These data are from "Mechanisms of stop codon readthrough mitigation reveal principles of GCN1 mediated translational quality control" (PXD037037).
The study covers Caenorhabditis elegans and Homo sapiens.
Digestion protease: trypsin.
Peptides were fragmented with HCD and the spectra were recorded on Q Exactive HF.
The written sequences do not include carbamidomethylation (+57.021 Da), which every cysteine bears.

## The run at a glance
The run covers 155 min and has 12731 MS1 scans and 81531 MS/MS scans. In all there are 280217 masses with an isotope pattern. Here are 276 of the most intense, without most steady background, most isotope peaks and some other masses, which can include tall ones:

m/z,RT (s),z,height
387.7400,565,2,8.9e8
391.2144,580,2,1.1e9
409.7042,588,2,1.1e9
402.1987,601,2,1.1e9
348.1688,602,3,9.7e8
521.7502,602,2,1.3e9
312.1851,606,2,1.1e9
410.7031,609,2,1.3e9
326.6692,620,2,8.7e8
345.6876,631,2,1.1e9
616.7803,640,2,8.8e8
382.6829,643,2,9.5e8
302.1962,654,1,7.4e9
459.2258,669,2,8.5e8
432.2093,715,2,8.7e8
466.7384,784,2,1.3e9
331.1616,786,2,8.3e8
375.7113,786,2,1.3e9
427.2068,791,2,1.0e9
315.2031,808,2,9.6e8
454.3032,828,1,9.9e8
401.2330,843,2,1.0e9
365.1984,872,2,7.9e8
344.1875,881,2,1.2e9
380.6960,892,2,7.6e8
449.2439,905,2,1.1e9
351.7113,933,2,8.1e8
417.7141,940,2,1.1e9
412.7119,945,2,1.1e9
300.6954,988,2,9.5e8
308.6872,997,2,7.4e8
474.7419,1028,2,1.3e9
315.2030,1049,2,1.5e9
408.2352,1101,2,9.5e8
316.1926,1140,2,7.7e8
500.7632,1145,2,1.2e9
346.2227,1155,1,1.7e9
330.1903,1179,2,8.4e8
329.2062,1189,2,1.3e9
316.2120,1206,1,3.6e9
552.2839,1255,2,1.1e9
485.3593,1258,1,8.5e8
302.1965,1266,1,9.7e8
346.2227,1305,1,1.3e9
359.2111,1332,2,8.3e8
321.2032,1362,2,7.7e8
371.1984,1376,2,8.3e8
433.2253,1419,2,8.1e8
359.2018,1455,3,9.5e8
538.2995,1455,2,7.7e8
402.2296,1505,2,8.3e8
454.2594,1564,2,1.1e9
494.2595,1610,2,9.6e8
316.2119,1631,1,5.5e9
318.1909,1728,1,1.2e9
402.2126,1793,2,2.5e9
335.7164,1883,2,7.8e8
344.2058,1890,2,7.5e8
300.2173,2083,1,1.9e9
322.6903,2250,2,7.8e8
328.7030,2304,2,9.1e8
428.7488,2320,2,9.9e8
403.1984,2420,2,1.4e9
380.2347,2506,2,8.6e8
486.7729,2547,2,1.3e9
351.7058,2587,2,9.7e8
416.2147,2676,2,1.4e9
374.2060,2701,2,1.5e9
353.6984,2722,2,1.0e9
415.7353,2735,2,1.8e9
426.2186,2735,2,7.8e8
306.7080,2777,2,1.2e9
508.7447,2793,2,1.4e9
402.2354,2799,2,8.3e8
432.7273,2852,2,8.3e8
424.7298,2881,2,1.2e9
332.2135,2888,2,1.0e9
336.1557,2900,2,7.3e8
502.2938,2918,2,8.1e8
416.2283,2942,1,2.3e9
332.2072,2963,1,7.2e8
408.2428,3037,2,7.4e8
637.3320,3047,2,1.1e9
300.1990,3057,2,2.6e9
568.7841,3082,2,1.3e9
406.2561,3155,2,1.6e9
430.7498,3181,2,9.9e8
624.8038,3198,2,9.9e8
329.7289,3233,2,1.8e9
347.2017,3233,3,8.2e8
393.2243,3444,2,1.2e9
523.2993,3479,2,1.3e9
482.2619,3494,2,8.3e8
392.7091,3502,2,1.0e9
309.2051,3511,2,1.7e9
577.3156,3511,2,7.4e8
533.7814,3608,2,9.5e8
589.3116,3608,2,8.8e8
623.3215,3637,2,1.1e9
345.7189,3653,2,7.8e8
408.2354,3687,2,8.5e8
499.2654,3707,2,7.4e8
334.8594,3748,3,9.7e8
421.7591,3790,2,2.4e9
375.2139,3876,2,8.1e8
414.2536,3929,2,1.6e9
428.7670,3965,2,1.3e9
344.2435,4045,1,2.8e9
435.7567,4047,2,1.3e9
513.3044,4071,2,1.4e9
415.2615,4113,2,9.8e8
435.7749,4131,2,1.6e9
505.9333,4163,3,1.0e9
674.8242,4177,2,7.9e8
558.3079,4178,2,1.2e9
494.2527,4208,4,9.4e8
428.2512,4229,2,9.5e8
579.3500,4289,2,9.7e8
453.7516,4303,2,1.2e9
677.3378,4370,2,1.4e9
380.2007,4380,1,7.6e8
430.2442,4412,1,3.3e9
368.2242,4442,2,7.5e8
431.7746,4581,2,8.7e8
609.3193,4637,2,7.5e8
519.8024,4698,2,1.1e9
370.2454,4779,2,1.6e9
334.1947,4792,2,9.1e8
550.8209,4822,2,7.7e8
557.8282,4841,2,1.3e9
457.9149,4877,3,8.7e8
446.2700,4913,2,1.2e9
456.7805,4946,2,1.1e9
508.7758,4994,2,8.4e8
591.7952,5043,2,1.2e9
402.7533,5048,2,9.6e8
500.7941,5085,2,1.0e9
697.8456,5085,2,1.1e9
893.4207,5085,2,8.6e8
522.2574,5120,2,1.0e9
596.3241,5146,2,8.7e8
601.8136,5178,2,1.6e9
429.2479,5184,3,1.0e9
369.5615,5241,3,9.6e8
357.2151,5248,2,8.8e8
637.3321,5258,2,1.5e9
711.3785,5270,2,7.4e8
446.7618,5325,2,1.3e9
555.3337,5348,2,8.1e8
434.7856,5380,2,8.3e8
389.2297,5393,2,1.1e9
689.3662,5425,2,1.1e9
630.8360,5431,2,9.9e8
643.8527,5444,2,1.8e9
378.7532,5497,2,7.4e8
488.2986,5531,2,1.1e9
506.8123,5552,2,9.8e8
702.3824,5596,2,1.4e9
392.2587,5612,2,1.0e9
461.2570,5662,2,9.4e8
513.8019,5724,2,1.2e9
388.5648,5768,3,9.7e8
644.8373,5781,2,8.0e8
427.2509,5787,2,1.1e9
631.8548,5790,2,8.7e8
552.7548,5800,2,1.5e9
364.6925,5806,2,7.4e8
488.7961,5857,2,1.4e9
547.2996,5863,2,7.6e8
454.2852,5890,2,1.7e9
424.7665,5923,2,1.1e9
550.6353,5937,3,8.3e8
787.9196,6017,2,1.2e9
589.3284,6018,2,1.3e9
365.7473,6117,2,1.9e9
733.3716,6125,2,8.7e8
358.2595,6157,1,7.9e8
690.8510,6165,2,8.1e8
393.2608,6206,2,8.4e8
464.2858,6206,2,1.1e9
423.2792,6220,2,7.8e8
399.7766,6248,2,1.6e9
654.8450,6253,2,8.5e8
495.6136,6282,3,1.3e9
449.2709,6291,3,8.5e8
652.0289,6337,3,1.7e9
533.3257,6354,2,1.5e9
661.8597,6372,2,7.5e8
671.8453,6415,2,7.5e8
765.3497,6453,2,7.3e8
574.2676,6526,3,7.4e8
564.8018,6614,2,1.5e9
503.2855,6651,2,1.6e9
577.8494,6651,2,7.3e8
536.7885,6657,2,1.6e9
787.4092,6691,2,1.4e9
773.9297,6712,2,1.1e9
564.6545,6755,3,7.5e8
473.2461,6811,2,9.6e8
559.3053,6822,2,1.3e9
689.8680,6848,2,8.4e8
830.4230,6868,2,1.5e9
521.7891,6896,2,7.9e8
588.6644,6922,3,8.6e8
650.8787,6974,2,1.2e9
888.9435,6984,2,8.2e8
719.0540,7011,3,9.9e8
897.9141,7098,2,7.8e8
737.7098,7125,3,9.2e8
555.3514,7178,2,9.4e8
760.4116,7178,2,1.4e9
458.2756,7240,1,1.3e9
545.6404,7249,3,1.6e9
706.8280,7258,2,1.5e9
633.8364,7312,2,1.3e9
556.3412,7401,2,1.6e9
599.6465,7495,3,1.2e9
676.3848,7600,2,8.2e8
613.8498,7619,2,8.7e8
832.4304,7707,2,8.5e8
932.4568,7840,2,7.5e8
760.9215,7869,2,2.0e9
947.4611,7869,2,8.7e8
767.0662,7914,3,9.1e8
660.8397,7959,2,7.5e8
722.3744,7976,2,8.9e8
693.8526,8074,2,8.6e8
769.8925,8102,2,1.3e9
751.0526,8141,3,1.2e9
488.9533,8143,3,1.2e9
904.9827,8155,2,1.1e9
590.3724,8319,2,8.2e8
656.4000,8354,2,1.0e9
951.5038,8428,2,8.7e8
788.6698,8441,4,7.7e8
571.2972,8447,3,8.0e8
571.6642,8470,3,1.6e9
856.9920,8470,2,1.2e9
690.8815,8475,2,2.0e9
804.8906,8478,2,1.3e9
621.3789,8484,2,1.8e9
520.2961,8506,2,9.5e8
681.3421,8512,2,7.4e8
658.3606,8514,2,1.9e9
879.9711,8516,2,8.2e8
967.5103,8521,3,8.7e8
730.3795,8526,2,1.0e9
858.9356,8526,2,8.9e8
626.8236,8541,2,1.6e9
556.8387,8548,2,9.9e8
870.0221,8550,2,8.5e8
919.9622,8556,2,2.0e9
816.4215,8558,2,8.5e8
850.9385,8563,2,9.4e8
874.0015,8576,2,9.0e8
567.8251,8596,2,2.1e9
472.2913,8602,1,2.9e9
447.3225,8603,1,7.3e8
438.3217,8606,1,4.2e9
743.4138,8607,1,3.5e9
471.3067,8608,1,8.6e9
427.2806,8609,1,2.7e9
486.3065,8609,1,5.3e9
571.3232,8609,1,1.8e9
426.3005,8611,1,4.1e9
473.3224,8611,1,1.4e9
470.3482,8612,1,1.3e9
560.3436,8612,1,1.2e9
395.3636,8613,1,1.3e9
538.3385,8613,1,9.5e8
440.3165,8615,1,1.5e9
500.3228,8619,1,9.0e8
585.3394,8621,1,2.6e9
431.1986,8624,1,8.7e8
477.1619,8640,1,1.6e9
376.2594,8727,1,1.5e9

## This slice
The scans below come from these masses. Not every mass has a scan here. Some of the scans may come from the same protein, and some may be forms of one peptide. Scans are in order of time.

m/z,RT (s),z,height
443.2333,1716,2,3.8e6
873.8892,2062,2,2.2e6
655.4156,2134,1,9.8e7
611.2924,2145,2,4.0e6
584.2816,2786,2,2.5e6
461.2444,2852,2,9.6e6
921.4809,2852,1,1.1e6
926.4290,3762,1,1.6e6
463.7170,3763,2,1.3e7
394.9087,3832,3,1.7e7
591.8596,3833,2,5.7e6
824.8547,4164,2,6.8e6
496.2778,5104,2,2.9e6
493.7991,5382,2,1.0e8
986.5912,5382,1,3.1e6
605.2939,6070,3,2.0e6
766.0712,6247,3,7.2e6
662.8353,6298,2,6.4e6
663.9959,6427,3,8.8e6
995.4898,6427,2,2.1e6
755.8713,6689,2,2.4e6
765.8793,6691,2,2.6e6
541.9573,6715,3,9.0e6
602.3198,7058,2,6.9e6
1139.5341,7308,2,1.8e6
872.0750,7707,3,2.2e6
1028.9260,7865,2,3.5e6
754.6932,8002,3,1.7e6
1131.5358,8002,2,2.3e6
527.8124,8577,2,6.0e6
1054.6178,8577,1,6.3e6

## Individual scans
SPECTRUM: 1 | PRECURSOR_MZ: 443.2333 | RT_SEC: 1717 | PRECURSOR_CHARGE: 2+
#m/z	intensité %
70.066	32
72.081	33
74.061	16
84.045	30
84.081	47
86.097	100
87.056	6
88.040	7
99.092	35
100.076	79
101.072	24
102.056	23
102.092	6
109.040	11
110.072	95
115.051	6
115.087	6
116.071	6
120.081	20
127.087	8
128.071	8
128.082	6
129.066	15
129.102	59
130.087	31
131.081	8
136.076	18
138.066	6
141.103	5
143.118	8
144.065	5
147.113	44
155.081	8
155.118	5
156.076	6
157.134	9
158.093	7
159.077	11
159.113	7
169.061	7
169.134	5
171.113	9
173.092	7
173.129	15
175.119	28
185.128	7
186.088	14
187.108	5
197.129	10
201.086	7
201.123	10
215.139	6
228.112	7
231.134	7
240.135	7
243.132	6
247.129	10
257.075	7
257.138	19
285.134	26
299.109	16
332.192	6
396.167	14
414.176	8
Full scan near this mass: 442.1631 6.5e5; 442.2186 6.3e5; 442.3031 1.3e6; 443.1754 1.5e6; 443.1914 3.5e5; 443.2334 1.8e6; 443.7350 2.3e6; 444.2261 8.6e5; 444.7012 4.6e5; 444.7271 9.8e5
Fragment assignments: none made
Sequence: no reliable match

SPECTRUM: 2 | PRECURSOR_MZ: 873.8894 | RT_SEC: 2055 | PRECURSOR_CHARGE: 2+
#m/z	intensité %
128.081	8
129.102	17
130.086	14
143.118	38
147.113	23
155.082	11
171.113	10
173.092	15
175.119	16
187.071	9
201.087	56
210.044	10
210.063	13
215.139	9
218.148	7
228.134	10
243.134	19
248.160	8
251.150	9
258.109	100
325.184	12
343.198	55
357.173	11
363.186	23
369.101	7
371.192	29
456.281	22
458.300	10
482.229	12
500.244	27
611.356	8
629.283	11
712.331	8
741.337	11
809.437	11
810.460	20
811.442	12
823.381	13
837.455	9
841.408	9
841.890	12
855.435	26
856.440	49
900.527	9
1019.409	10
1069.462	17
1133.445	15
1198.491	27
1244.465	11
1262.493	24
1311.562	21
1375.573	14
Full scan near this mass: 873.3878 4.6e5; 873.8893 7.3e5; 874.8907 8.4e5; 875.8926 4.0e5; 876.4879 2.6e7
Fragment assignments: 129.102 is y1-H2O, 130.086 is y1-NH3, 143.118 is internal GI-CO, 147.113 is y1, 171.113 is internal GI, 173.092 is a2, 187.071 is internal EG, 201.087 is b2, 215.139 is internal LE-CO, 243.134 is internal LE, 258.109 is b3, 343.198 is a4, 357.173 is internal LEN, 363.186 is y3, 371.192 is b4, 482.229 is y4-H2O, 500.244 is y4, 629.283 is y5, 1019.409 is y8, 1133.445 is y9, 1198.491 is y10-CH4SO, 1244.465 is y10-H2O, 1262.493 is y10, 1375.573 is y11
Sequence: AEGILENDQM(+15.99)EHSEK picked at isotope +1, probability 99%
From: Putative rRNA methyltransferase (CELE_H06I04.3, Q9N5N9)

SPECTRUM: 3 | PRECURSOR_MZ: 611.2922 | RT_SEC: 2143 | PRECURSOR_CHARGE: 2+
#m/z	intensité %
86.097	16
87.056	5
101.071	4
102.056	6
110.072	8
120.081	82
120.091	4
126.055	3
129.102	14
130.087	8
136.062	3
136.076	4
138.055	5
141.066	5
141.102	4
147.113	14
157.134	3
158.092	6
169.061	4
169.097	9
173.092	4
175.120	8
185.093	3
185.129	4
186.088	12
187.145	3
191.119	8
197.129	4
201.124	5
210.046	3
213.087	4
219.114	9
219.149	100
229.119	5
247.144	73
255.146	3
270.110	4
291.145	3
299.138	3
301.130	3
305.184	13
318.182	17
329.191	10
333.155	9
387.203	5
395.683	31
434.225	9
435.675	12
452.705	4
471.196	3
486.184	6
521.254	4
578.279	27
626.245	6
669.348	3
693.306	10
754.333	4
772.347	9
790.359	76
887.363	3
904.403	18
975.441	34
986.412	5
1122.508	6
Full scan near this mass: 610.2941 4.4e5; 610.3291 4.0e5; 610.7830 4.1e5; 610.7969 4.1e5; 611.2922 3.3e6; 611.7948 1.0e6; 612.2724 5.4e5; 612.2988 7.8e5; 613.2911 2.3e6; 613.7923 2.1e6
Fragment assignments: 87.056 is N immonium, 102.056 is E immonium, 120.081 is F immonium, 129.102 is y1-H2O, 130.087 is y1-NH3, 147.113 is y1, 158.092 is internal AN-CO, 185.093 is internal PD-CO, 186.088 is internal AN, 191.119 is internal FA-CO, 213.087 is internal PD, 219.114 is internal FA, 219.149 is a2, 247.144 is b2, 270.110 is internal PDG, 305.184 is y3, 318.182 is b3, 333.155 is internal FAN, 395.683 is y8++, 434.225 is y4, 452.705 is y9++, 486.184 is internal PDGSE, 521.254 is y5, 578.279 is y6, 693.306 is y7, 772.347 is y8-H2O, 790.359 is y8, 904.403 is y9, 975.441 is y10, 1122.508 is y11
Sequence: VFANPDGSEGTK, probability 99%
From: Putative rRNA methyltransferase (CELE_H06I04.3, Q9N5N9)

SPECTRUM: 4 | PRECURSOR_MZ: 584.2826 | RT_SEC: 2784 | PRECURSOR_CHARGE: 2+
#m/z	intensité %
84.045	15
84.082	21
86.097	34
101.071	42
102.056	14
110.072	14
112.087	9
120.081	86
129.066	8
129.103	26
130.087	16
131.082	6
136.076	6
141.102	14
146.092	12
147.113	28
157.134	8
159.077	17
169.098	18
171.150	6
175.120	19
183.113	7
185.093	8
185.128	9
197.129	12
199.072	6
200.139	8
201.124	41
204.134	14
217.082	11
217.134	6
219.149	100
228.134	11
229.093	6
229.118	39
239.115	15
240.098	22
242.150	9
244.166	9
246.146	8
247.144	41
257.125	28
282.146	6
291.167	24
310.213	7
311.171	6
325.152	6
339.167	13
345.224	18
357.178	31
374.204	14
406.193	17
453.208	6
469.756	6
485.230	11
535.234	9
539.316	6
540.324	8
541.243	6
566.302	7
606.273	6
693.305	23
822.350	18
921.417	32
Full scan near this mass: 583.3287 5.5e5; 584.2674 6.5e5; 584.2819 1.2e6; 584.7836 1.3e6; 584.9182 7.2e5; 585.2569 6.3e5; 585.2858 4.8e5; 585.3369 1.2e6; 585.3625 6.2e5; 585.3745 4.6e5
Fragment assignments: 84.045 is E-H2O immonium, 84.082 is K-NH3 immonium, 102.056 is E immonium, 120.081 is F immonium, 129.103 is y1-H2O, 130.087 is y1-NH3, 147.113 is y1, 219.149 is a2, 247.144 is b2, 291.167 is y3, 406.193 is y4, 535.234 is y5, 606.273 is y6, 693.305 is y7, 822.350 is y8, 921.417 is y9
Sequence: FVVESAEDGSK, probability 99%
From: IntraMembrane Protease (IMPAS) family (imp-3, A0A0K3AUD2)

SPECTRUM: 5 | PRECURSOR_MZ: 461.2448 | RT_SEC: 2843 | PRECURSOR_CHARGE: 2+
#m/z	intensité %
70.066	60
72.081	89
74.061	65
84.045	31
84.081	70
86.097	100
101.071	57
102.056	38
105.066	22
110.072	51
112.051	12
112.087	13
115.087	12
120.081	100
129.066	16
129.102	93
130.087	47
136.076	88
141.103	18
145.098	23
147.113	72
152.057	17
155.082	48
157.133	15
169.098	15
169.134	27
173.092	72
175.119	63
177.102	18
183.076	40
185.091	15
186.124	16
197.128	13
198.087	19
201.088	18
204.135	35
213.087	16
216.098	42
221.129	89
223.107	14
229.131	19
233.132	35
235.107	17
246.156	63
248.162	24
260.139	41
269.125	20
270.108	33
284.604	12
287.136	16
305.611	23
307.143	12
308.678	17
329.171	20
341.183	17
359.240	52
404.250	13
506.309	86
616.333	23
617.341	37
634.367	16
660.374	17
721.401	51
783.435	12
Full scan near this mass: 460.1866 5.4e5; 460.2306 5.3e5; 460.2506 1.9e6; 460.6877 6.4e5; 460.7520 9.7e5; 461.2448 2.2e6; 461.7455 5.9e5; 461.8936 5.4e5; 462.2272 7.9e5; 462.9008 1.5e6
Fragment assignments: 84.045 is E-H2O immonium, 86.097 is L/I immonium, 101.071 is Q immonium, 102.056 is a1, 112.087 is R-NH3 immonium, 120.081 is F immonium, 173.092 is a2, 175.119 is y1, 183.076 is b2-H2O, 201.088 is b2, 229.131 is y2-NH3, 246.156 is y2, 269.125 is internal ASQ-H2O, 270.108 is b3-H2O, 287.136 is internal ASQ, 359.240 is y3, 506.309 is y4, 617.341 is y5-NH3, 634.367 is y5, 721.401 is y6
Sequence: EASQFLAR, probability 99%
From: FH2 domain-containing protein (CELE_Y55F3AM.13, Q9N362)

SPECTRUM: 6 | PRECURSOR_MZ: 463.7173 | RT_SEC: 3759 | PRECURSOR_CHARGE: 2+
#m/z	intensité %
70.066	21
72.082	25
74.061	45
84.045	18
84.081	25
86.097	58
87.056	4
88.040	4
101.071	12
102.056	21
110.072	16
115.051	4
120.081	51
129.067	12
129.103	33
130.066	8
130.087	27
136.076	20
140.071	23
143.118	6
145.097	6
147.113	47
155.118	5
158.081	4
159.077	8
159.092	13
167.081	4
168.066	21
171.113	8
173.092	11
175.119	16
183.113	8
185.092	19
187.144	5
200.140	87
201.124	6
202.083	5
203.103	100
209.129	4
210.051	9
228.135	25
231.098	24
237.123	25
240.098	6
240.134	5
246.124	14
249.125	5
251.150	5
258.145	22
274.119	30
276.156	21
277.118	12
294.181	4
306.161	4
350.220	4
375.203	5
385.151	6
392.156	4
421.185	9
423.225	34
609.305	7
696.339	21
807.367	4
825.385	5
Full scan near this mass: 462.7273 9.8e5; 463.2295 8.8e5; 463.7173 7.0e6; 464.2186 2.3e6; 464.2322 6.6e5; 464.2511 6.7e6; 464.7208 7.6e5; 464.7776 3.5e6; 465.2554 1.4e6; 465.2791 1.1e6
Fragment assignments: 74.061 is a1, 84.045 is E-H2O immonium, 84.081 is K-NH3 immonium, 102.056 is E immonium, 120.081 is F immonium, 129.103 is y1-H2O, 130.087 is y1-NH3, 147.113 is y1, 159.092 is W immonium, 203.103 is a2, 231.098 is b2, 258.145 is y2-H2O, 276.156 is y2, 421.185 is internal SWF, 423.225 is y3, 609.305 is y4, 696.339 is y5, 807.367 is y6-H2O, 825.385 is y6
Sequence: TESWFEK, probability 99%
From: Putative rRNA methyltransferase (CELE_H06I04.3, Q9N5N9)

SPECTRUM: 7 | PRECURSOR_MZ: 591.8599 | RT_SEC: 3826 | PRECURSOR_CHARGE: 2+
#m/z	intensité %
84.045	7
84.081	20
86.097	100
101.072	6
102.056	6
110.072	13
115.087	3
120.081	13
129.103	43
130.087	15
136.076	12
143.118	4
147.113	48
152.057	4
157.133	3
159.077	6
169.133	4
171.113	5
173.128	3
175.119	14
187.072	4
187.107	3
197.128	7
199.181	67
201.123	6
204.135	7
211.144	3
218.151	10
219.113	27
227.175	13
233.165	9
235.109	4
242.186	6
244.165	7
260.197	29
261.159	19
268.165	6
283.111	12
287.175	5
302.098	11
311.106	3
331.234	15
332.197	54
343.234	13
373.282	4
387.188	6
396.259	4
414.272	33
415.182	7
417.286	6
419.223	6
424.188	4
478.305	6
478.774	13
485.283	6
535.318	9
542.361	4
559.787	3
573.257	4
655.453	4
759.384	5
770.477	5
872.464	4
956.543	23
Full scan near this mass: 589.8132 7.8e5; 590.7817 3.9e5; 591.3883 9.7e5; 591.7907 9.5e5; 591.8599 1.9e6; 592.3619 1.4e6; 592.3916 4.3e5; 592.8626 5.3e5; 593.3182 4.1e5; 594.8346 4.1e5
Fragment assignments: 84.045 is E-H2O immonium, 84.081 is K-NH3 immonium, 86.097 is L/I immonium, 102.056 is E immonium, 129.103 is y1-H2O, 130.087 is y1-NH3, 143.118 is internal IG-CO, 147.113 is y1, 159.077 is internal GE-CO, 169.133 is internal PV-CO, 171.113 is internal IG, 187.072 is internal GE, 197.128 is internal PV, 199.181 is a2, 201.123 is y2-NH3, 218.151 is y2, 227.175 is b2, 242.186 is internal LK, 268.165 is internal PVA, 302.098 is internal GED, 396.259 is y4-H2O, 414.272 is y4, 415.182 is internal IGED, 478.774 is y9++, 535.318 is y10++, 542.361 is y5, 655.453 is y6, 770.477 is y7, 956.543 is y9
Sequence: IIGEDLKPVAK, probability 99%
From: Putative rRNA methyltransferase (CELE_H06I04.3, Q9N5N9)

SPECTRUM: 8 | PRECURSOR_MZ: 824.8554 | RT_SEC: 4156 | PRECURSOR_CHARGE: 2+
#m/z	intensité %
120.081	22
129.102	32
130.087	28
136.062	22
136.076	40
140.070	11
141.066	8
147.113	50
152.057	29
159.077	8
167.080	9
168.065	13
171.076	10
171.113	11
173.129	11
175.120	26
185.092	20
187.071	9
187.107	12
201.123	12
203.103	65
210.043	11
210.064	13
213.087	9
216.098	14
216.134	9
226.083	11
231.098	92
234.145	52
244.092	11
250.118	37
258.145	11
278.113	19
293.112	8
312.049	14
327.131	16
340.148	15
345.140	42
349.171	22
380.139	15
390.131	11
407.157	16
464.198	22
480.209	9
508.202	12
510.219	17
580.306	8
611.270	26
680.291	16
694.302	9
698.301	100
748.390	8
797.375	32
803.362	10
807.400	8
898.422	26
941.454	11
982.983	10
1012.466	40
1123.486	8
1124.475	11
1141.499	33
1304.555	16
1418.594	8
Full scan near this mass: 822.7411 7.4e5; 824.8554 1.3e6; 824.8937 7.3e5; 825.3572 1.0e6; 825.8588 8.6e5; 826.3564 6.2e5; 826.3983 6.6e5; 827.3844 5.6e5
Fragment assignments: 120.081 is F immonium, 129.102 is y1-H2O, 130.087 is y1-NH3, 136.076 is Y immonium, 147.113 is y1, 173.129 is internal TV-CO, 187.107 is internal VS, 201.123 is internal TV, 203.103 is a2, 213.087 is b2-H2O, 216.098 is internal NT, 216.134 is y2-H2O, 226.083 is internal EN-H2O, 231.098 is b2, 234.145 is y2, 244.092 is internal EN, 250.118 is internal NY-CO, 278.113 is internal NY, 293.112 is internal YE, 327.131 is b3-H2O, 345.140 is b3, 349.171 is y3, 407.157 is internal ENY, 464.198 is y4, 480.209 is a4, 508.202 is b4, 611.270 is y5, 680.291 is y6-H2O, 698.301 is y6, 797.375 is y7, 898.422 is y8, 1012.466 is y9, 1123.486 is y10-H2O, 1124.475 is y10-NH3, 1141.499 is y10, 1304.555 is y11, 1418.594 is y12
Sequence: TENYENTVSFDDSK, probability 99%
From: Putative rRNA methyltransferase (CELE_H06I04.3, Q9N5N9)

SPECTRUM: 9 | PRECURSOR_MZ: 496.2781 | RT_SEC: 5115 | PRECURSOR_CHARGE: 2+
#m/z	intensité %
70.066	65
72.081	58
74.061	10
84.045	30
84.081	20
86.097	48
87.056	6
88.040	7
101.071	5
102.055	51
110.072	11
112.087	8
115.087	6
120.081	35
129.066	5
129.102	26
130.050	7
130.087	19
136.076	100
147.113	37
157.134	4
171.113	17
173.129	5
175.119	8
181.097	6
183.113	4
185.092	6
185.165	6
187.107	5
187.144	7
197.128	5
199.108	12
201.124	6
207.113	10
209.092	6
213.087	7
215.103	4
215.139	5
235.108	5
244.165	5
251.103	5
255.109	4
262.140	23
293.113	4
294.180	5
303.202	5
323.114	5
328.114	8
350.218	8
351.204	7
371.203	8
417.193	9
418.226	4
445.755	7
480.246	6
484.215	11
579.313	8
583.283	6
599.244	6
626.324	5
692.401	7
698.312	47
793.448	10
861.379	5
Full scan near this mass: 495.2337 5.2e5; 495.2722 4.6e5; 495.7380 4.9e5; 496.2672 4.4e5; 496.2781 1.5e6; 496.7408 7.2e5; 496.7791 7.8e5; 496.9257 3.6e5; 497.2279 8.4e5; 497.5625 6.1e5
Fragment assignments: 70.066 is P immonium, 72.081 is V immonium, 74.061 is a1, 84.045 is E-H2O immonium, 84.081 is K-NH3 immonium, 86.097 is L/I immonium, 102.055 is E immonium, 120.081 is F immonium, 129.102 is y1-H2O, 130.087 is y1-NH3, 147.113 is y1, 171.113 is a2, 181.097 is b2-H2O, 199.108 is b2, 294.180 is y2, 351.204 is y3, 445.755 is y8++, 480.246 is y4, 579.313 is y5, 692.401 is y6, 793.448 is y7
Sequence: TPTLVEGFK, probability 99%
From: ATPase asna-1 (asna-1, P30632)

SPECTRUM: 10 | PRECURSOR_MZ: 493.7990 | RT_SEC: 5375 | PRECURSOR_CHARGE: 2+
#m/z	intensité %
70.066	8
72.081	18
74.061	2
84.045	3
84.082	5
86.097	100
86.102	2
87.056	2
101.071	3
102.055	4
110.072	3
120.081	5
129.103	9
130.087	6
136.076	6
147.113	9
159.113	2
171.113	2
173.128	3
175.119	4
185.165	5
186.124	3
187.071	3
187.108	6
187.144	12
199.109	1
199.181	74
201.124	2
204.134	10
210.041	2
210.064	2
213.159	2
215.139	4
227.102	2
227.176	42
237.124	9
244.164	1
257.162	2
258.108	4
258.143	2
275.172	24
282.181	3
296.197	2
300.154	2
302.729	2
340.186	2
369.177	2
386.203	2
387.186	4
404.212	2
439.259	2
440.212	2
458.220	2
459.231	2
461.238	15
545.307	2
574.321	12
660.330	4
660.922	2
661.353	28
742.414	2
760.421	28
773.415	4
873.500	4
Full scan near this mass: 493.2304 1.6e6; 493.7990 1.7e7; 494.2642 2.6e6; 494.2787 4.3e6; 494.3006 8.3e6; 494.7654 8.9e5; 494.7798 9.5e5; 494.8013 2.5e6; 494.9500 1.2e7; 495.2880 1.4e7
Fragment assignments: 72.081 is V immonium, 84.045 is E-H2O immonium, 84.082 is K-NH3 immonium, 86.097 is L/I immonium, 102.055 is E immonium, 129.103 is y1-H2O, 130.087 is y1-NH3, 147.113 is y1, 171.113 is internal LG, 173.128 is internal SL-CO, 185.165 is internal LV-CO, 186.124 is y2-H2O, 187.071 is internal GE, 187.108 is y2-NH3, 199.181 is a2, 201.124 is internal SL, 204.134 is y2, 213.159 is internal LV, 227.176 is b2, 257.162 is y3-H2O, 258.108 is internal GEA, 258.143 is y3-NH3, 275.172 is y3, 300.154 is internal LGE, 386.203 is y4-H2O, 387.186 is y4-NH3, 404.212 is y4, 461.238 is y5, 574.321 is y6, 661.353 is y7, 742.414 is y8-H2O, 760.421 is y8, 873.500 is y9
Sequence: LLVSLGEAGK, probability 99%
From: FH2 domain-containing protein (CELE_Y55F3AM.13, Q9N362)

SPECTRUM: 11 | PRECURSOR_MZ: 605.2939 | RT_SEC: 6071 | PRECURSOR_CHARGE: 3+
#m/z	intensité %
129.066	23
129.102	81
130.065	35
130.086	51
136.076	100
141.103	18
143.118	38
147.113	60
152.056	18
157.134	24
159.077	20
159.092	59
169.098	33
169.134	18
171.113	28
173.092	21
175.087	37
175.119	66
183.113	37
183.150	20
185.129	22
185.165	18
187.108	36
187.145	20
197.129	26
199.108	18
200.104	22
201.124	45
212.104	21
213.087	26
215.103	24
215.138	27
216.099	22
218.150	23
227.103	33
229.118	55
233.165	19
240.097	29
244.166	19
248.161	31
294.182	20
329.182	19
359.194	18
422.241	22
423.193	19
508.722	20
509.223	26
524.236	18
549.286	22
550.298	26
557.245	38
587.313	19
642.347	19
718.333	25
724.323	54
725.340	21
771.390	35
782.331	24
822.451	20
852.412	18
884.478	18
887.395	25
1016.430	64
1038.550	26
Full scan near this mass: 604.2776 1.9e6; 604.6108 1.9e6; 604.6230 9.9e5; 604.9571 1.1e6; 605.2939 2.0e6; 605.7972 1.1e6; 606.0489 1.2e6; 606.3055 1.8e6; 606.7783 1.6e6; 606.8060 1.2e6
Fragment assignments: 129.102 is y1-H2O, 130.086 is y1-NH3, 147.113 is y1, 359.194 is y3-CH4SO, 423.193 is y3, 524.236 is y4, 642.347 is b6, 771.390 is b7, 782.331 is y6, 884.478 is b8
Sequence: KIDEGVELFEETM(+15.99)EK picked at isotope +1, probability 90%
From: Not3 domain-containing protein (ntl-3, G5EFX8)

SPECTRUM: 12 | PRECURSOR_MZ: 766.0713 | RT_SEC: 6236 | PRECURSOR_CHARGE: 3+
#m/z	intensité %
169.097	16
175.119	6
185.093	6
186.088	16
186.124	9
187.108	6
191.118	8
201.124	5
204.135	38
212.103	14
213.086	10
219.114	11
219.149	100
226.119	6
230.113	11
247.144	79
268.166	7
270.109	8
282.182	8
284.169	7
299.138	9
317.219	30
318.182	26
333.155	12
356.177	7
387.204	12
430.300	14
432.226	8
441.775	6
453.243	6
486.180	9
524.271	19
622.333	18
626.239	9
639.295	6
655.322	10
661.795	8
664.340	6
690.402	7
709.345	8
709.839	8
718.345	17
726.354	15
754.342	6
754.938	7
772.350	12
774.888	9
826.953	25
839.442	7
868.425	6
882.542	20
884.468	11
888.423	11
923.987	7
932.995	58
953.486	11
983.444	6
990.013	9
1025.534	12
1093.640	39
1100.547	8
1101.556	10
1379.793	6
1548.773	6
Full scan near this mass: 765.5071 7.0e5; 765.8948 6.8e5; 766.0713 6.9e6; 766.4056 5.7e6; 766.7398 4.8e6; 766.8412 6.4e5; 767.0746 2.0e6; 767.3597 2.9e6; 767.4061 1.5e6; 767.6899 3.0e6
Against scan 3, the neutral mass is about 1074.62 Da heavier. The peaks in common include scan 3's b2 and b3. Shifted by that mass, divided by the ion's charge: that scan's y3 to 1379.793 (y13 here), y8++ to 932.995 (y18++ here), y9++ to 990.013 (y19++ here).
Fragment assignments: 185.093 is internal PD-CO, 186.088 is internal AN, 186.124 is y2-H2O, 187.108 is y2-NH3, 191.118 is internal FA-CO, 204.135 is y2, 212.103 is internal NP, 213.086 is internal PD, 219.114 is internal FA, 219.149 is a2, 226.119 is internal PQ, 247.144 is b2, 270.109 is internal PDG, 317.219 is y3, 318.182 is b3, 333.155 is internal FAN, 430.300 is y4, 432.226 is b4, 441.775 is y8++, 453.243 is internal PQNL, 664.340 is internal PNPQNL, 690.402 is y13++, 826.953 is y16++, 882.542 is y8, 884.468 is y17++, 923.987 is y18-H2O++, 932.995 is y18++, 990.013 is y19++, 1025.534 is y20++, 1093.640 is y10, 1379.793 is y13
Sequence: VFANPDGSEGTKPNPQNLLIGK, probability 99%
From: Putative rRNA methyltransferase (CELE_H06I04.3, Q9N5N9)

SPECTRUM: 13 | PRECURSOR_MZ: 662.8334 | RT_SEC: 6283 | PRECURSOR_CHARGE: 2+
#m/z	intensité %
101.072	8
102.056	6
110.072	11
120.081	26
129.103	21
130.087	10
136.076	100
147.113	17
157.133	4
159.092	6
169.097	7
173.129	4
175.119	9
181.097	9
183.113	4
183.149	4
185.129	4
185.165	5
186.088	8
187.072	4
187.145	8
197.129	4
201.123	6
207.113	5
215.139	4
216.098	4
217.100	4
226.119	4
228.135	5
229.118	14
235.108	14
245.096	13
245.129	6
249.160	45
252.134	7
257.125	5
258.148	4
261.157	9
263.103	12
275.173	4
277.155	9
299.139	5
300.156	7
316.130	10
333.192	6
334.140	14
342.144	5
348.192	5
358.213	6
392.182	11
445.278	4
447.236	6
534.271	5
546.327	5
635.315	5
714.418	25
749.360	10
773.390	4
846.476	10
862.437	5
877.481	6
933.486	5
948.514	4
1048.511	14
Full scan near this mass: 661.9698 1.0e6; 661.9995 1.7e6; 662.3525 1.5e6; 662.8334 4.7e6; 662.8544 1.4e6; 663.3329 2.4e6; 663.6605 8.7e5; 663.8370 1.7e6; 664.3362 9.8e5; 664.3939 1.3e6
Fragment assignments: 129.103 is y1-H2O, 130.087 is y1-NH3, 136.076 is Y immonium, 147.113 is y1, 157.133 is internal AL-CO, 159.092 is W immonium, 185.129 is internal AL, 187.072 is internal DA, 201.123 is internal LD-CO, 216.098 is internal NT, 228.135 is internal LN, 229.118 is internal LD, 249.160 is a2, 277.155 is b2, 300.156 is internal LDA, 333.192 is y2, 392.182 is b3, 447.236 is y3, 534.271 is y4, 635.315 is y5, 749.360 is y6, 773.390 is b7-H2O, 862.437 is y7, 933.486 is y8, 1048.511 is y9
Sequence: YLDALNTSNWK, probability 99%
From: DUF4440 domain-containing protein (CELE_T02D1.8, G5ECA7)

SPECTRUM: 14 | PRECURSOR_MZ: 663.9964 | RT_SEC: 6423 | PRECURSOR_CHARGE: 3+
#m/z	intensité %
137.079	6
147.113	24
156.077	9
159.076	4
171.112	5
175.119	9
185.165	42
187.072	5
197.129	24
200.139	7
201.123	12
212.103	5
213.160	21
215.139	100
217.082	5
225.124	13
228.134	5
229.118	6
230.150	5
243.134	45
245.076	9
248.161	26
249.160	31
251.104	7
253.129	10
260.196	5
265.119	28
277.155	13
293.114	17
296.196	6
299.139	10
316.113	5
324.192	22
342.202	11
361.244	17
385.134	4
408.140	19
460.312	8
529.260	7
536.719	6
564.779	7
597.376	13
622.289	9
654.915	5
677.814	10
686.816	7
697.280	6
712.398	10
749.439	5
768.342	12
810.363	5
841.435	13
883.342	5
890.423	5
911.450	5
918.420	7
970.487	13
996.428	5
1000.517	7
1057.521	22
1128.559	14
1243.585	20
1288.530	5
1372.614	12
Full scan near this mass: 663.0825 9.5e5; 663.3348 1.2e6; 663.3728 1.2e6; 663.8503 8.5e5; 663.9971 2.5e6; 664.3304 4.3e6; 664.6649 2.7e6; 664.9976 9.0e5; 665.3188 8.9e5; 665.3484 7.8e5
Fragment assignments: 147.113 is y1, 159.076 is internal AS, 185.165 is internal IV-CO, 187.072 is internal DA, 213.160 is internal IV, 215.139 is a2, 217.082 is internal SE, 225.124 is b2-H2O, 230.150 is y2-H2O, 243.134 is b2, 245.076 is internal ED, 248.161 is y2, 249.160 is internal LY-CO, 265.119 is internal YE-CO, 277.155 is internal LY, 293.114 is internal YE, 316.113 is internal EDA, 324.192 is b3-H2O, 342.202 is b3, 361.244 is y3, 408.140 is internal YED, 460.312 is y4, 529.260 is y9++, 564.779 is y10++, 597.376 is y5, 622.289 is y11++, 677.814 is y12-H2O++, 686.816 is y12++, 712.398 is y6, 768.342 is y13++, 841.435 is y7, 970.487 is y8, 1057.521 is y9, 1128.559 is y10, 1243.585 is y11, 1372.614 is y12
Sequence: EIVLYEDASEEDHVLTK, probability 99%
From: Probable N-acetylgalactosaminyltransferase 8 (gly-8, O45293)

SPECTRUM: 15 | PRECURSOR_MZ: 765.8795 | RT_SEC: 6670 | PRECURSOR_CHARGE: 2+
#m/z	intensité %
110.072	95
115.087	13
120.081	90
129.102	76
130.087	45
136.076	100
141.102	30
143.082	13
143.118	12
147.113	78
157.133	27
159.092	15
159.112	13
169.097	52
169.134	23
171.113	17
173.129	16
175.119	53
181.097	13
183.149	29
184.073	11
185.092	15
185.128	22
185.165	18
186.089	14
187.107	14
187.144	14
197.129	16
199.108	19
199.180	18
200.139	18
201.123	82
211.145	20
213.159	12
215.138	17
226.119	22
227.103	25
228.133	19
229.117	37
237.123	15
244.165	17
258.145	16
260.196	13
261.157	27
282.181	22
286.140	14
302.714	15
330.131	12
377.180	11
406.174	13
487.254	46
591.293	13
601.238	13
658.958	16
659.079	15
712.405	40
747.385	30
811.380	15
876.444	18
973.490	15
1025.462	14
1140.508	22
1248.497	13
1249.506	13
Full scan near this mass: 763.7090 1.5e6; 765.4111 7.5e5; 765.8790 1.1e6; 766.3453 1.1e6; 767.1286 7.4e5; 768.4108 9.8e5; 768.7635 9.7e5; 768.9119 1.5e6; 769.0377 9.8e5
Fragment assignments: none made
Sequence: no reliable match

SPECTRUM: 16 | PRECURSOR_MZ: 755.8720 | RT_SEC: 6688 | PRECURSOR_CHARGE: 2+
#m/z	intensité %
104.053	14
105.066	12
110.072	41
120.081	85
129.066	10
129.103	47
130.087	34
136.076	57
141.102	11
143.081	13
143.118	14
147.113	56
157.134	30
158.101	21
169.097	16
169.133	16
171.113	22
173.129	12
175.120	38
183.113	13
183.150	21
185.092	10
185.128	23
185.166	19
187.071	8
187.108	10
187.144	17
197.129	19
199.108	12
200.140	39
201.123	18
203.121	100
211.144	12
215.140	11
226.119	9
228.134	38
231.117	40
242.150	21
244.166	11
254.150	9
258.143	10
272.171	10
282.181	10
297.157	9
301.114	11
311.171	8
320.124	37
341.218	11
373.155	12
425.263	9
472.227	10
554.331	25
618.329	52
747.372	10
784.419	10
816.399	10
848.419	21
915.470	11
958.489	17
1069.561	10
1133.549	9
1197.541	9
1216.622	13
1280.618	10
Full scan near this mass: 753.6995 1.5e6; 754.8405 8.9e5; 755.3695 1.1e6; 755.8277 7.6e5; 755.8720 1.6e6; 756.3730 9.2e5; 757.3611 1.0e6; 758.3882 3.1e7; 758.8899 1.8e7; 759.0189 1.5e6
Fragment assignments: 104.053 is M immonium, 120.081 is F immonium, 129.103 is y1-H2O, 130.087 is y1-NH3, 147.113 is y1, 203.121 is a2, 231.117 is b2, 320.124 is internal FGD, 373.155 is internal PM(+15.99)Q, 554.331 is y5-CH4SO, 618.329 is y5, 747.372 is y6, 784.419 is y7-CH4SO, 848.419 is y7, 1133.549 is y10, 1216.622 is y11-CH4SO, 1280.618 is y11
Sequence: MVFGDLTEPM(+15.99)QVK, probability 99%
From: Probable N-acetylgalactosaminyltransferase 8 (gly-8, O45293)

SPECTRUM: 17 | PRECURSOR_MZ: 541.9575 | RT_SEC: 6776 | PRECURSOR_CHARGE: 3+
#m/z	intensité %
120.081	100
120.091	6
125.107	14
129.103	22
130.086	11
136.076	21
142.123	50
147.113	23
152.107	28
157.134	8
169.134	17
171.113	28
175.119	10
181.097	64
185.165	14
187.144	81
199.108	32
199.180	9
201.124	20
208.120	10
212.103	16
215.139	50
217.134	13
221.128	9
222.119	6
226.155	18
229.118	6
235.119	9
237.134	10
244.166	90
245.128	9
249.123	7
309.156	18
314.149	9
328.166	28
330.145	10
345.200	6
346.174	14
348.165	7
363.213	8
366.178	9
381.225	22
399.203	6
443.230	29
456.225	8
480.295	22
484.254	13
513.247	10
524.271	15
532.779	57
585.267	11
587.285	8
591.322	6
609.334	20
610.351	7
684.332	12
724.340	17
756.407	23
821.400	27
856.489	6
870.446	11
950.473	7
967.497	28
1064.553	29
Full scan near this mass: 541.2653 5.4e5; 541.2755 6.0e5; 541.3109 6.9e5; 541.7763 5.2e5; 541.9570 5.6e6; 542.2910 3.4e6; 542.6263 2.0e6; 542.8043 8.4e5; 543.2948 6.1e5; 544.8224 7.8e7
Fragment assignments: 120.081 is F immonium, 129.103 is y1-H2O, 130.086 is y1-NH3, 147.113 is y1, 171.113 is internal TP-CO, 181.097 is internal TP-H2O, 187.144 is a2, 199.108 is internal TP, 201.124 is internal EV-CO, 212.103 is internal PN, 215.139 is b2, 217.134 is internal FP-CO, 221.128 is internal TF-CO, 226.155 is y2-H2O, 229.118 is internal EV, 235.119 is internal HP, 237.134 is internal VH, 244.166 is y2, 245.128 is internal FP, 249.123 is internal TF, 309.156 is internal PPN, 328.166 is internal PTF-H2O, 346.174 is internal PTF, 348.165 is internal EVH-H2O, 363.213 is y3-H2O, 366.178 is internal EVH, 381.225 is y3, 443.230 is internal PTFP, 456.225 is internal FPPN, 480.295 is y4, 484.254 is y8++, 513.247 is internal FEVH, 524.271 is y9-NH3++, 532.779 is y9++, 585.267 is internal PPNFE, 587.285 is internal PNFEV, 591.322 is y5-H2O, 609.334 is y5, 684.332 is internal PPNFEV, 724.340 is internal PNFEVH, 756.407 is y6, 870.446 is y7, 950.473 is y8-NH3, 967.497 is y8, 1064.553 is y9
Sequence: LTPTFPPNFEVHPK, probability 99%
From: FH2 domain-containing protein (CELE_Y55F3AM.13, Q9N362)

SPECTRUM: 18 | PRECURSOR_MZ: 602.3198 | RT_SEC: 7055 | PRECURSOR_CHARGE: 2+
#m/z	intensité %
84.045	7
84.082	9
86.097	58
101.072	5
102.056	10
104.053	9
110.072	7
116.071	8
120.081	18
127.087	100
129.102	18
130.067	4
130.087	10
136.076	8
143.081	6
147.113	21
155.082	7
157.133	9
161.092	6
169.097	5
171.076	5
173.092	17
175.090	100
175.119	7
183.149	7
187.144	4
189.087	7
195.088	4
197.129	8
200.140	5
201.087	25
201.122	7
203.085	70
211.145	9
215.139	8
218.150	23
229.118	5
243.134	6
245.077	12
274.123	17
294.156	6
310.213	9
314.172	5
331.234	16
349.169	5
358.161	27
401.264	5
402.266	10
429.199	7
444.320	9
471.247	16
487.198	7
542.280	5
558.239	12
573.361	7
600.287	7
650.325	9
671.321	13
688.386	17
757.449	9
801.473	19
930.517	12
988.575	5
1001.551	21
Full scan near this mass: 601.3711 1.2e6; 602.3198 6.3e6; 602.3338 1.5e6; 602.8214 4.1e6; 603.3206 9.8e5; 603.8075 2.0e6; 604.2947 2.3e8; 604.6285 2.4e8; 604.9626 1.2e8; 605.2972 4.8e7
Fragment assignments: 84.045 is E-H2O immonium, 84.082 is K-NH3 immonium, 86.097 is L/I immonium, 102.056 is E immonium, 104.053 is M immonium, 129.102 is y1-H2O, 130.087 is y1-NH3, 147.113 is y1, 173.092 is internal AE-CO, 175.090 is a2, 200.140 is y2-H2O, 201.087 is internal AE, 201.122 is y2-NH3, 203.085 is b2, 215.139 is internal EI-CO, 218.150 is y2, 229.118 is internal ID, 243.134 is internal EI, 245.077 is internal DE, 274.123 is b3, 314.172 is internal AEI, 331.234 is y3, 358.161 is internal EID, 429.199 is internal AEID, 444.320 is y4, 471.247 is internal IDEL, 573.361 is y5, 688.386 is y6, 801.473 is y7, 930.517 is y8, 1001.551 is y9
Sequence: AMAEIDELIAK, probability 99%
From: Putative rRNA methyltransferase (CELE_H06I04.3, Q9N5N9)
Likely interfering peptide: GHVIDQVAEVPLVVSDK, 3+, precursor 602.33. Ions: 195.088 is b2, 294.156 is b3, 349.169 is y3, 650.325 is b6, 757.449 is y7

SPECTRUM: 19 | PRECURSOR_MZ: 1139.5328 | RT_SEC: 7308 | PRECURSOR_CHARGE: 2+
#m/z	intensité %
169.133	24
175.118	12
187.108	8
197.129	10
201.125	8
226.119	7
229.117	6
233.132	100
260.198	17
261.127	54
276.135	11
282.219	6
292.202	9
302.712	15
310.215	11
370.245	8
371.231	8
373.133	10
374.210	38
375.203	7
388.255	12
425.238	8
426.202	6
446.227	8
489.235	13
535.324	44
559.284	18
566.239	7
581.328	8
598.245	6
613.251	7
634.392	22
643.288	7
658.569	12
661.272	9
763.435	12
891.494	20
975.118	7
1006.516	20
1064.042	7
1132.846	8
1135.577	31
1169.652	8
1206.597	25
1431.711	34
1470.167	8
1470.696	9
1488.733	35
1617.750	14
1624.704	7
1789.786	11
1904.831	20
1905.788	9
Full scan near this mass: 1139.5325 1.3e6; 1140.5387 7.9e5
Fragment assignments: 197.129 is b2-CH4SO, 201.125 is internal ID-CO, 226.119 is internal PQ, 229.117 is internal ID, 233.132 is a2, 260.198 is y2, 261.127 is b2, 276.135 is internal FQ, 370.245 is y3-H2O, 371.231 is y3-NH3, 373.133 is internal EDQ, 374.210 is b3, 375.203 is internal VFQ, 388.255 is y3, 425.238 is b4-CH4SO, 426.202 is internal PQAE, 489.235 is b4, 535.324 is y4, 634.392 is y5, 763.435 is y6, 891.494 is y7, 1006.516 is y8, 1206.597 is y10, 1431.711 is y12, 1488.733 is y13, 1904.831 is y17
Sequence: M(+15.99)IIDGDEGPQAEDQEVFQLK, probability 99%
From: Putative rRNA methyltransferase (CELE_H06I04.3, Q9N5N9)

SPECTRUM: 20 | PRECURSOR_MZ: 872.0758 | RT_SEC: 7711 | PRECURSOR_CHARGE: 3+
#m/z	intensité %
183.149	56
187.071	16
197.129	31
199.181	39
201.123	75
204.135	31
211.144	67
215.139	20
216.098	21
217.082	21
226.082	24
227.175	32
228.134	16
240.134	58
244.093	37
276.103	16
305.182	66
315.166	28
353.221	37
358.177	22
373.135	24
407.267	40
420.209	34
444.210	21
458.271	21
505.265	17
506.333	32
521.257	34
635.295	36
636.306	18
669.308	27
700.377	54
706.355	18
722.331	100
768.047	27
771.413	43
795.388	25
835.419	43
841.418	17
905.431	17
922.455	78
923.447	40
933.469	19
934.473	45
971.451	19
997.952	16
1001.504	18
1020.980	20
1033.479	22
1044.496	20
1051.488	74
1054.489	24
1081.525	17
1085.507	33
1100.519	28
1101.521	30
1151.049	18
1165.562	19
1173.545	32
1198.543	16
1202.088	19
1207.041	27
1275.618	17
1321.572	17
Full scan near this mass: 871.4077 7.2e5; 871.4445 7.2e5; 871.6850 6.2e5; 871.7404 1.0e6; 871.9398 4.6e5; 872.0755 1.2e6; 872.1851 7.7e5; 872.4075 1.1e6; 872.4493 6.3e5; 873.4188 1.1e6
Fragment assignments: 201.123 is b2, 204.135 is y2, 305.182 is y3, 315.166 is b3, 373.135 is internal NEE, 420.209 is y4, 444.210 is b4, 521.257 is y5, 635.295 is y6, 722.331 is y7, 835.419 is y8, 922.455 is y9, 1033.479 is y10-H2O, 1044.496 is b9, 1051.488 is y10, 1173.545 is b10, 1275.618 is y12-NH3
Sequence: SLNEEVDRTEM(+15.99)QLESLSNTDTGK picked at isotope +2, probability 80%; SLNEEVDRTEM(+15.99)Q(+0.98)LESLSNTDTGK picked at isotope +1, probability 20%
The 1 Da shift has two readings: isotope or deamidation.
From: Not3 domain-containing protein (ntl-3, G5EFX8)

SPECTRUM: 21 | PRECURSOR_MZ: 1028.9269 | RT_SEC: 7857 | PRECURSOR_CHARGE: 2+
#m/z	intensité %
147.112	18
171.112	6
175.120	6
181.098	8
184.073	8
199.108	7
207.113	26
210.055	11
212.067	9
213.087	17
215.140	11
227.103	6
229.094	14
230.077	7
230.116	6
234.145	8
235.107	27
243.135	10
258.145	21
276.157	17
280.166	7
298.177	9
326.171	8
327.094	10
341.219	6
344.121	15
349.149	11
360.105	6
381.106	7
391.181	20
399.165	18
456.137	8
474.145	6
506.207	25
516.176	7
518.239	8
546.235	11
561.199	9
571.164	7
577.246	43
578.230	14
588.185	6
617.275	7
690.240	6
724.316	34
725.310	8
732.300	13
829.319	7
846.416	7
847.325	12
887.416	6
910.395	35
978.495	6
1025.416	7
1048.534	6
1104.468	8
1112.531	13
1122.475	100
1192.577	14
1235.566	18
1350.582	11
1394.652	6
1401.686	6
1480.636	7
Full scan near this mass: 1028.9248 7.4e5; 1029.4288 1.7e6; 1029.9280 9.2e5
Fragment assignments: 147.112 is y1, 207.113 is a2, 213.087 is internal PD, 229.094 is internal NN, 230.077 is internal ND, 235.107 is b2, 258.145 is y2-H2O, 276.157 is y2, 326.171 is internal DLP, 344.121 is internal NND, 349.149 is b3, 360.105 is internal DED, 391.181 is y3, 399.165 is internal PDW, 474.145 is internal NDED, 506.207 is y4, 546.235 is internal PDWF, 561.199 is b5-NH3, 577.246 is y5, 617.275 is internal PDWFA, 690.240 is b6-NH3, 724.316 is y6, 732.300 is internal PDWFAD, 910.395 is y7, 1025.416 is y8, 1104.468 is y9-H2O, 1122.475 is y9, 1235.566 is y10, 1350.582 is y11
Sequence: YANNDEDLPDWFADDEK, probability 99%
From: Putative rRNA methyltransferase (CELE_H06I04.3, Q9N5N9)

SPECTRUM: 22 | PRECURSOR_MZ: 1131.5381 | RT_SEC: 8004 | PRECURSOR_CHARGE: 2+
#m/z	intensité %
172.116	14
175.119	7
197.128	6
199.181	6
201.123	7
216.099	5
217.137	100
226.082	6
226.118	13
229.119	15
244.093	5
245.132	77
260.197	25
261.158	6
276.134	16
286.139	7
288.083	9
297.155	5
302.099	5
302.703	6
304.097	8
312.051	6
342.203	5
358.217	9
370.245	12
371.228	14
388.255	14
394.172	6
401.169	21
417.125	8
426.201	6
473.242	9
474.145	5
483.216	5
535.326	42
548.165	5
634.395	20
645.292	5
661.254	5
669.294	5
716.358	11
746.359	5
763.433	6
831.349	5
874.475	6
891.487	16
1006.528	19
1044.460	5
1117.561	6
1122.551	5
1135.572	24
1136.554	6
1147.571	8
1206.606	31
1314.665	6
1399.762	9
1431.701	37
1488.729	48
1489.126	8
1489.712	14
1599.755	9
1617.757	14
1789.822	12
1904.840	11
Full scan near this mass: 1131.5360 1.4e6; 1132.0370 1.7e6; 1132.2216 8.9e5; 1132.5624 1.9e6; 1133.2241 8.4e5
Against scan 19, this peptide measures about 15.99 Da lighter. The peaks in common include that scan's y5, y6, y7, y8, y10, y12, y13 and y17. Moved by the same mass: that scan's b2 to 245.132, b3 to 358.217, b4 to 473.242.
Fragment assignments: 201.123 is internal ID-CO, 216.099 is internal DQ-CO, 217.137 is a2, 226.118 is internal PQ, 229.119 is internal ID, 244.093 is internal DQ, 245.132 is b2, 260.197 is y2, 276.134 is internal FQ, 286.139 is internal IDG, 288.083 is internal DGD, 297.155 is internal PQA, 302.099 is internal GDE, 342.203 is internal IID, 358.217 is b3, 370.245 is y3-H2O, 371.228 is y3-NH3, 388.255 is y3, 401.169 is internal IDGD, 417.125 is internal DGDE, 426.201 is internal PQAE, 473.242 is b4, 535.326 is y4, 634.395 is y5, 645.292 is b6, 716.358 is y12++, 763.433 is y6, 831.349 is b8, 874.475 is y7-NH3, 891.487 is y7, 1006.528 is y8, 1117.561 is y9-H2O, 1135.572 is y9, 1206.606 is y10, 1431.701 is y12, 1488.729 is y13, 1599.755 is y14-H2O, 1617.757 is y14, 1789.822 is y16, 1904.840 is y17
Sequence: MIIDGDEGPQAEDQEVFQLK, probability 99%
From: Putative rRNA methyltransferase (CELE_H06I04.3, Q9N5N9)

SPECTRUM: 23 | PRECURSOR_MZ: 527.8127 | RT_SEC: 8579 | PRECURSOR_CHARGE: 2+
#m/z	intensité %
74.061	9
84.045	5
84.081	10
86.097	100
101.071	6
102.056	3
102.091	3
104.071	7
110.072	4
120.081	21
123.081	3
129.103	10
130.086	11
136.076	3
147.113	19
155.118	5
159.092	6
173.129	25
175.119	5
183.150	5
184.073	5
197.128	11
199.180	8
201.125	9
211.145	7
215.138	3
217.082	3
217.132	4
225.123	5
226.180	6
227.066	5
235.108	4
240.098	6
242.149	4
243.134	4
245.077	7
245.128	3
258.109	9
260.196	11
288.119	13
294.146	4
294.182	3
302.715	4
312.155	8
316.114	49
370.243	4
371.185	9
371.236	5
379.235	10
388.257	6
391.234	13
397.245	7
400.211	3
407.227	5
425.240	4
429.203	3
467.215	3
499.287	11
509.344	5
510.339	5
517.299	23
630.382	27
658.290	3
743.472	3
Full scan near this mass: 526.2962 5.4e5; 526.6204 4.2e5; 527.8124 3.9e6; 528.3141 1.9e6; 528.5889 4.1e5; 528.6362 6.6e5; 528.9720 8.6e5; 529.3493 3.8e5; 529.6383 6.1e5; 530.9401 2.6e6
Fragment assignments: 84.045 is a1, 84.081 is K-NH3 immonium, 86.097 is L/I immonium, 101.071 is Q immonium, 102.056 is E immonium, 129.103 is y1-H2O, 130.086 is y1-NH3, 147.113 is y1, 173.129 is internal LS-CO, 197.128 is a2, 201.125 is internal LS, 215.138 is internal IE-CO, 225.123 is b2, 240.098 is internal EQ-H2O, 242.149 is internal QL, 243.134 is internal IE, 258.109 is internal EQ, 260.196 is y2, 294.146 is b3-H2O, 312.155 is b3, 370.243 is y3-H2O, 388.257 is y3, 397.245 is a4, 407.227 is b4-H2O, 425.240 is b4, 499.287 is y4-H2O, 517.299 is y4, 630.382 is y5, 743.472 is y6
Sequence: (-17.03)-QLSLIEQLK, probability 99%
From: FH2 domain-containing protein (CELE_Y55F3AM.13, Q9N362)

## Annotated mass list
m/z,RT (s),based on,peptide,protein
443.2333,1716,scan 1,unknown,-
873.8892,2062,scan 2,AEGILENDQM(+15.99)EHSEK picked at isotope +1,Putative rRNA methyltransferase (Q9N5N9)
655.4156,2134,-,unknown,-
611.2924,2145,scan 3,VFANPDGSEGTK,Putative rRNA methyltransferase (Q9N5N9)
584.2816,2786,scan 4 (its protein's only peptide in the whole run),FVVESAEDGSK,imp-3 (rests on one peptide)
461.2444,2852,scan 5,EASQFLAR,FH2 domain-containing protein (Q9N362)
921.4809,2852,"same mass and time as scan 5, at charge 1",EASQFLAR,FH2 domain-containing protein (Q9N362)
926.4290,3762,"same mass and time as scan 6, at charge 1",TESWFEK,Putative rRNA methyltransferase (Q9N5N9)
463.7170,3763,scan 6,TESWFEK,Putative rRNA methyltransferase (Q9N5N9)
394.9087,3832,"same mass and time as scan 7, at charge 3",IIGEDLKPVAK,Putative rRNA methyltransferase (Q9N5N9)
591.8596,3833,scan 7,IIGEDLKPVAK,Putative rRNA methyltransferase (Q9N5N9)
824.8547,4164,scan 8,TENYENTVSFDDSK,Putative rRNA methyltransferase (Q9N5N9)
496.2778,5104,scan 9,TPTLVEGFK,asna-1
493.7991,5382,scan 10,LLVSLGEAGK,FH2 domain-containing protein (Q9N362)
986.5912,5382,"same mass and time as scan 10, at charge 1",LLVSLGEAGK,FH2 domain-containing protein (Q9N362)
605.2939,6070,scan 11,KIDEGVELFEETM(+15.99)EK picked at isotope +1,ntl-3
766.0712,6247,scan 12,VFANPDGSEGTKPNPQNLLIGK,Putative rRNA methyltransferase (Q9N5N9)
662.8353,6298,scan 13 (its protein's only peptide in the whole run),YLDALNTSNWK,DUF4440 domain-containing protein (G5ECA7) (rests on one peptide)
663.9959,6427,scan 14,EIVLYEDASEEDHVLTK,gly-8
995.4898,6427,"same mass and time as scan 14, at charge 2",EIVLYEDASEEDHVLTK,gly-8
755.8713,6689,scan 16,MVFGDLTEPM(+15.99)QVK,gly-8
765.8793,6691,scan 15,unknown,-
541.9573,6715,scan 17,LTPTFPPNFEVHPK,FH2 domain-containing protein (Q9N362)
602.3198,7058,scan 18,AMAEIDELIAK,Putative rRNA methyltransferase (Q9N5N9)
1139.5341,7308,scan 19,M(+15.99)IIDGDEGPQAEDQEVFQLK,Putative rRNA methyltransferase (Q9N5N9)
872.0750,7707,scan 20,SLNEEVDRTEM(+15.99)QLESLSNTDTGK picked at isotope +2 (uncertain),ntl-3
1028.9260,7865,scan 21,YANNDEDLPDWFADDEK,Putative rRNA methyltransferase (Q9N5N9)
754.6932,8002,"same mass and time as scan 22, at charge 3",MIIDGDEGPQAEDQEVFQLK,Putative rRNA methyltransferase (Q9N5N9)
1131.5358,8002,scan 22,MIIDGDEGPQAEDQEVFQLK,Putative rRNA methyltransferase (Q9N5N9)
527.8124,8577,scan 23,(-17.03)-QLSLIEQLK,FH2 domain-containing protein (Q9N362)
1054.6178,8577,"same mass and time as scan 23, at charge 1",(-17.03)-QLSLIEQLK,FH2 domain-containing protein (Q9N362)

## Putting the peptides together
- Scans 2, 3, 6, 7, 8, 12, 18, 19, 21 and 22: 9 peptides of Putative rRNA methyltransferase (CELE_H06I04.3, Q9N5N9). These scans cover residues 216-237, 353-363, 394-413, 487-493, 524-537, 615-625, 658-674 and 728-742 of its 833 residues.
- Scans 5, 10, 17 and 23: 4 peptides of FH2 domain-containing protein (CELE_Y55F3AM.13, Q9N362). These scans cover residues 6-19, 56-64, 73-82 and 304-311 of its 354 residues.
- Scans 11 and 20: 2 peptides of Not3 domain-containing protein (ntl-3, G5EFX8). These scans cover residues 17-31 and 134-156 of its 701 residues.
- Scans 14 and 16: 2 peptides of Probable N-acetylgalactosaminyltransferase 8 (gly-8, O45293). These scans cover residues 141-157 and 382-394 of its 421 residues.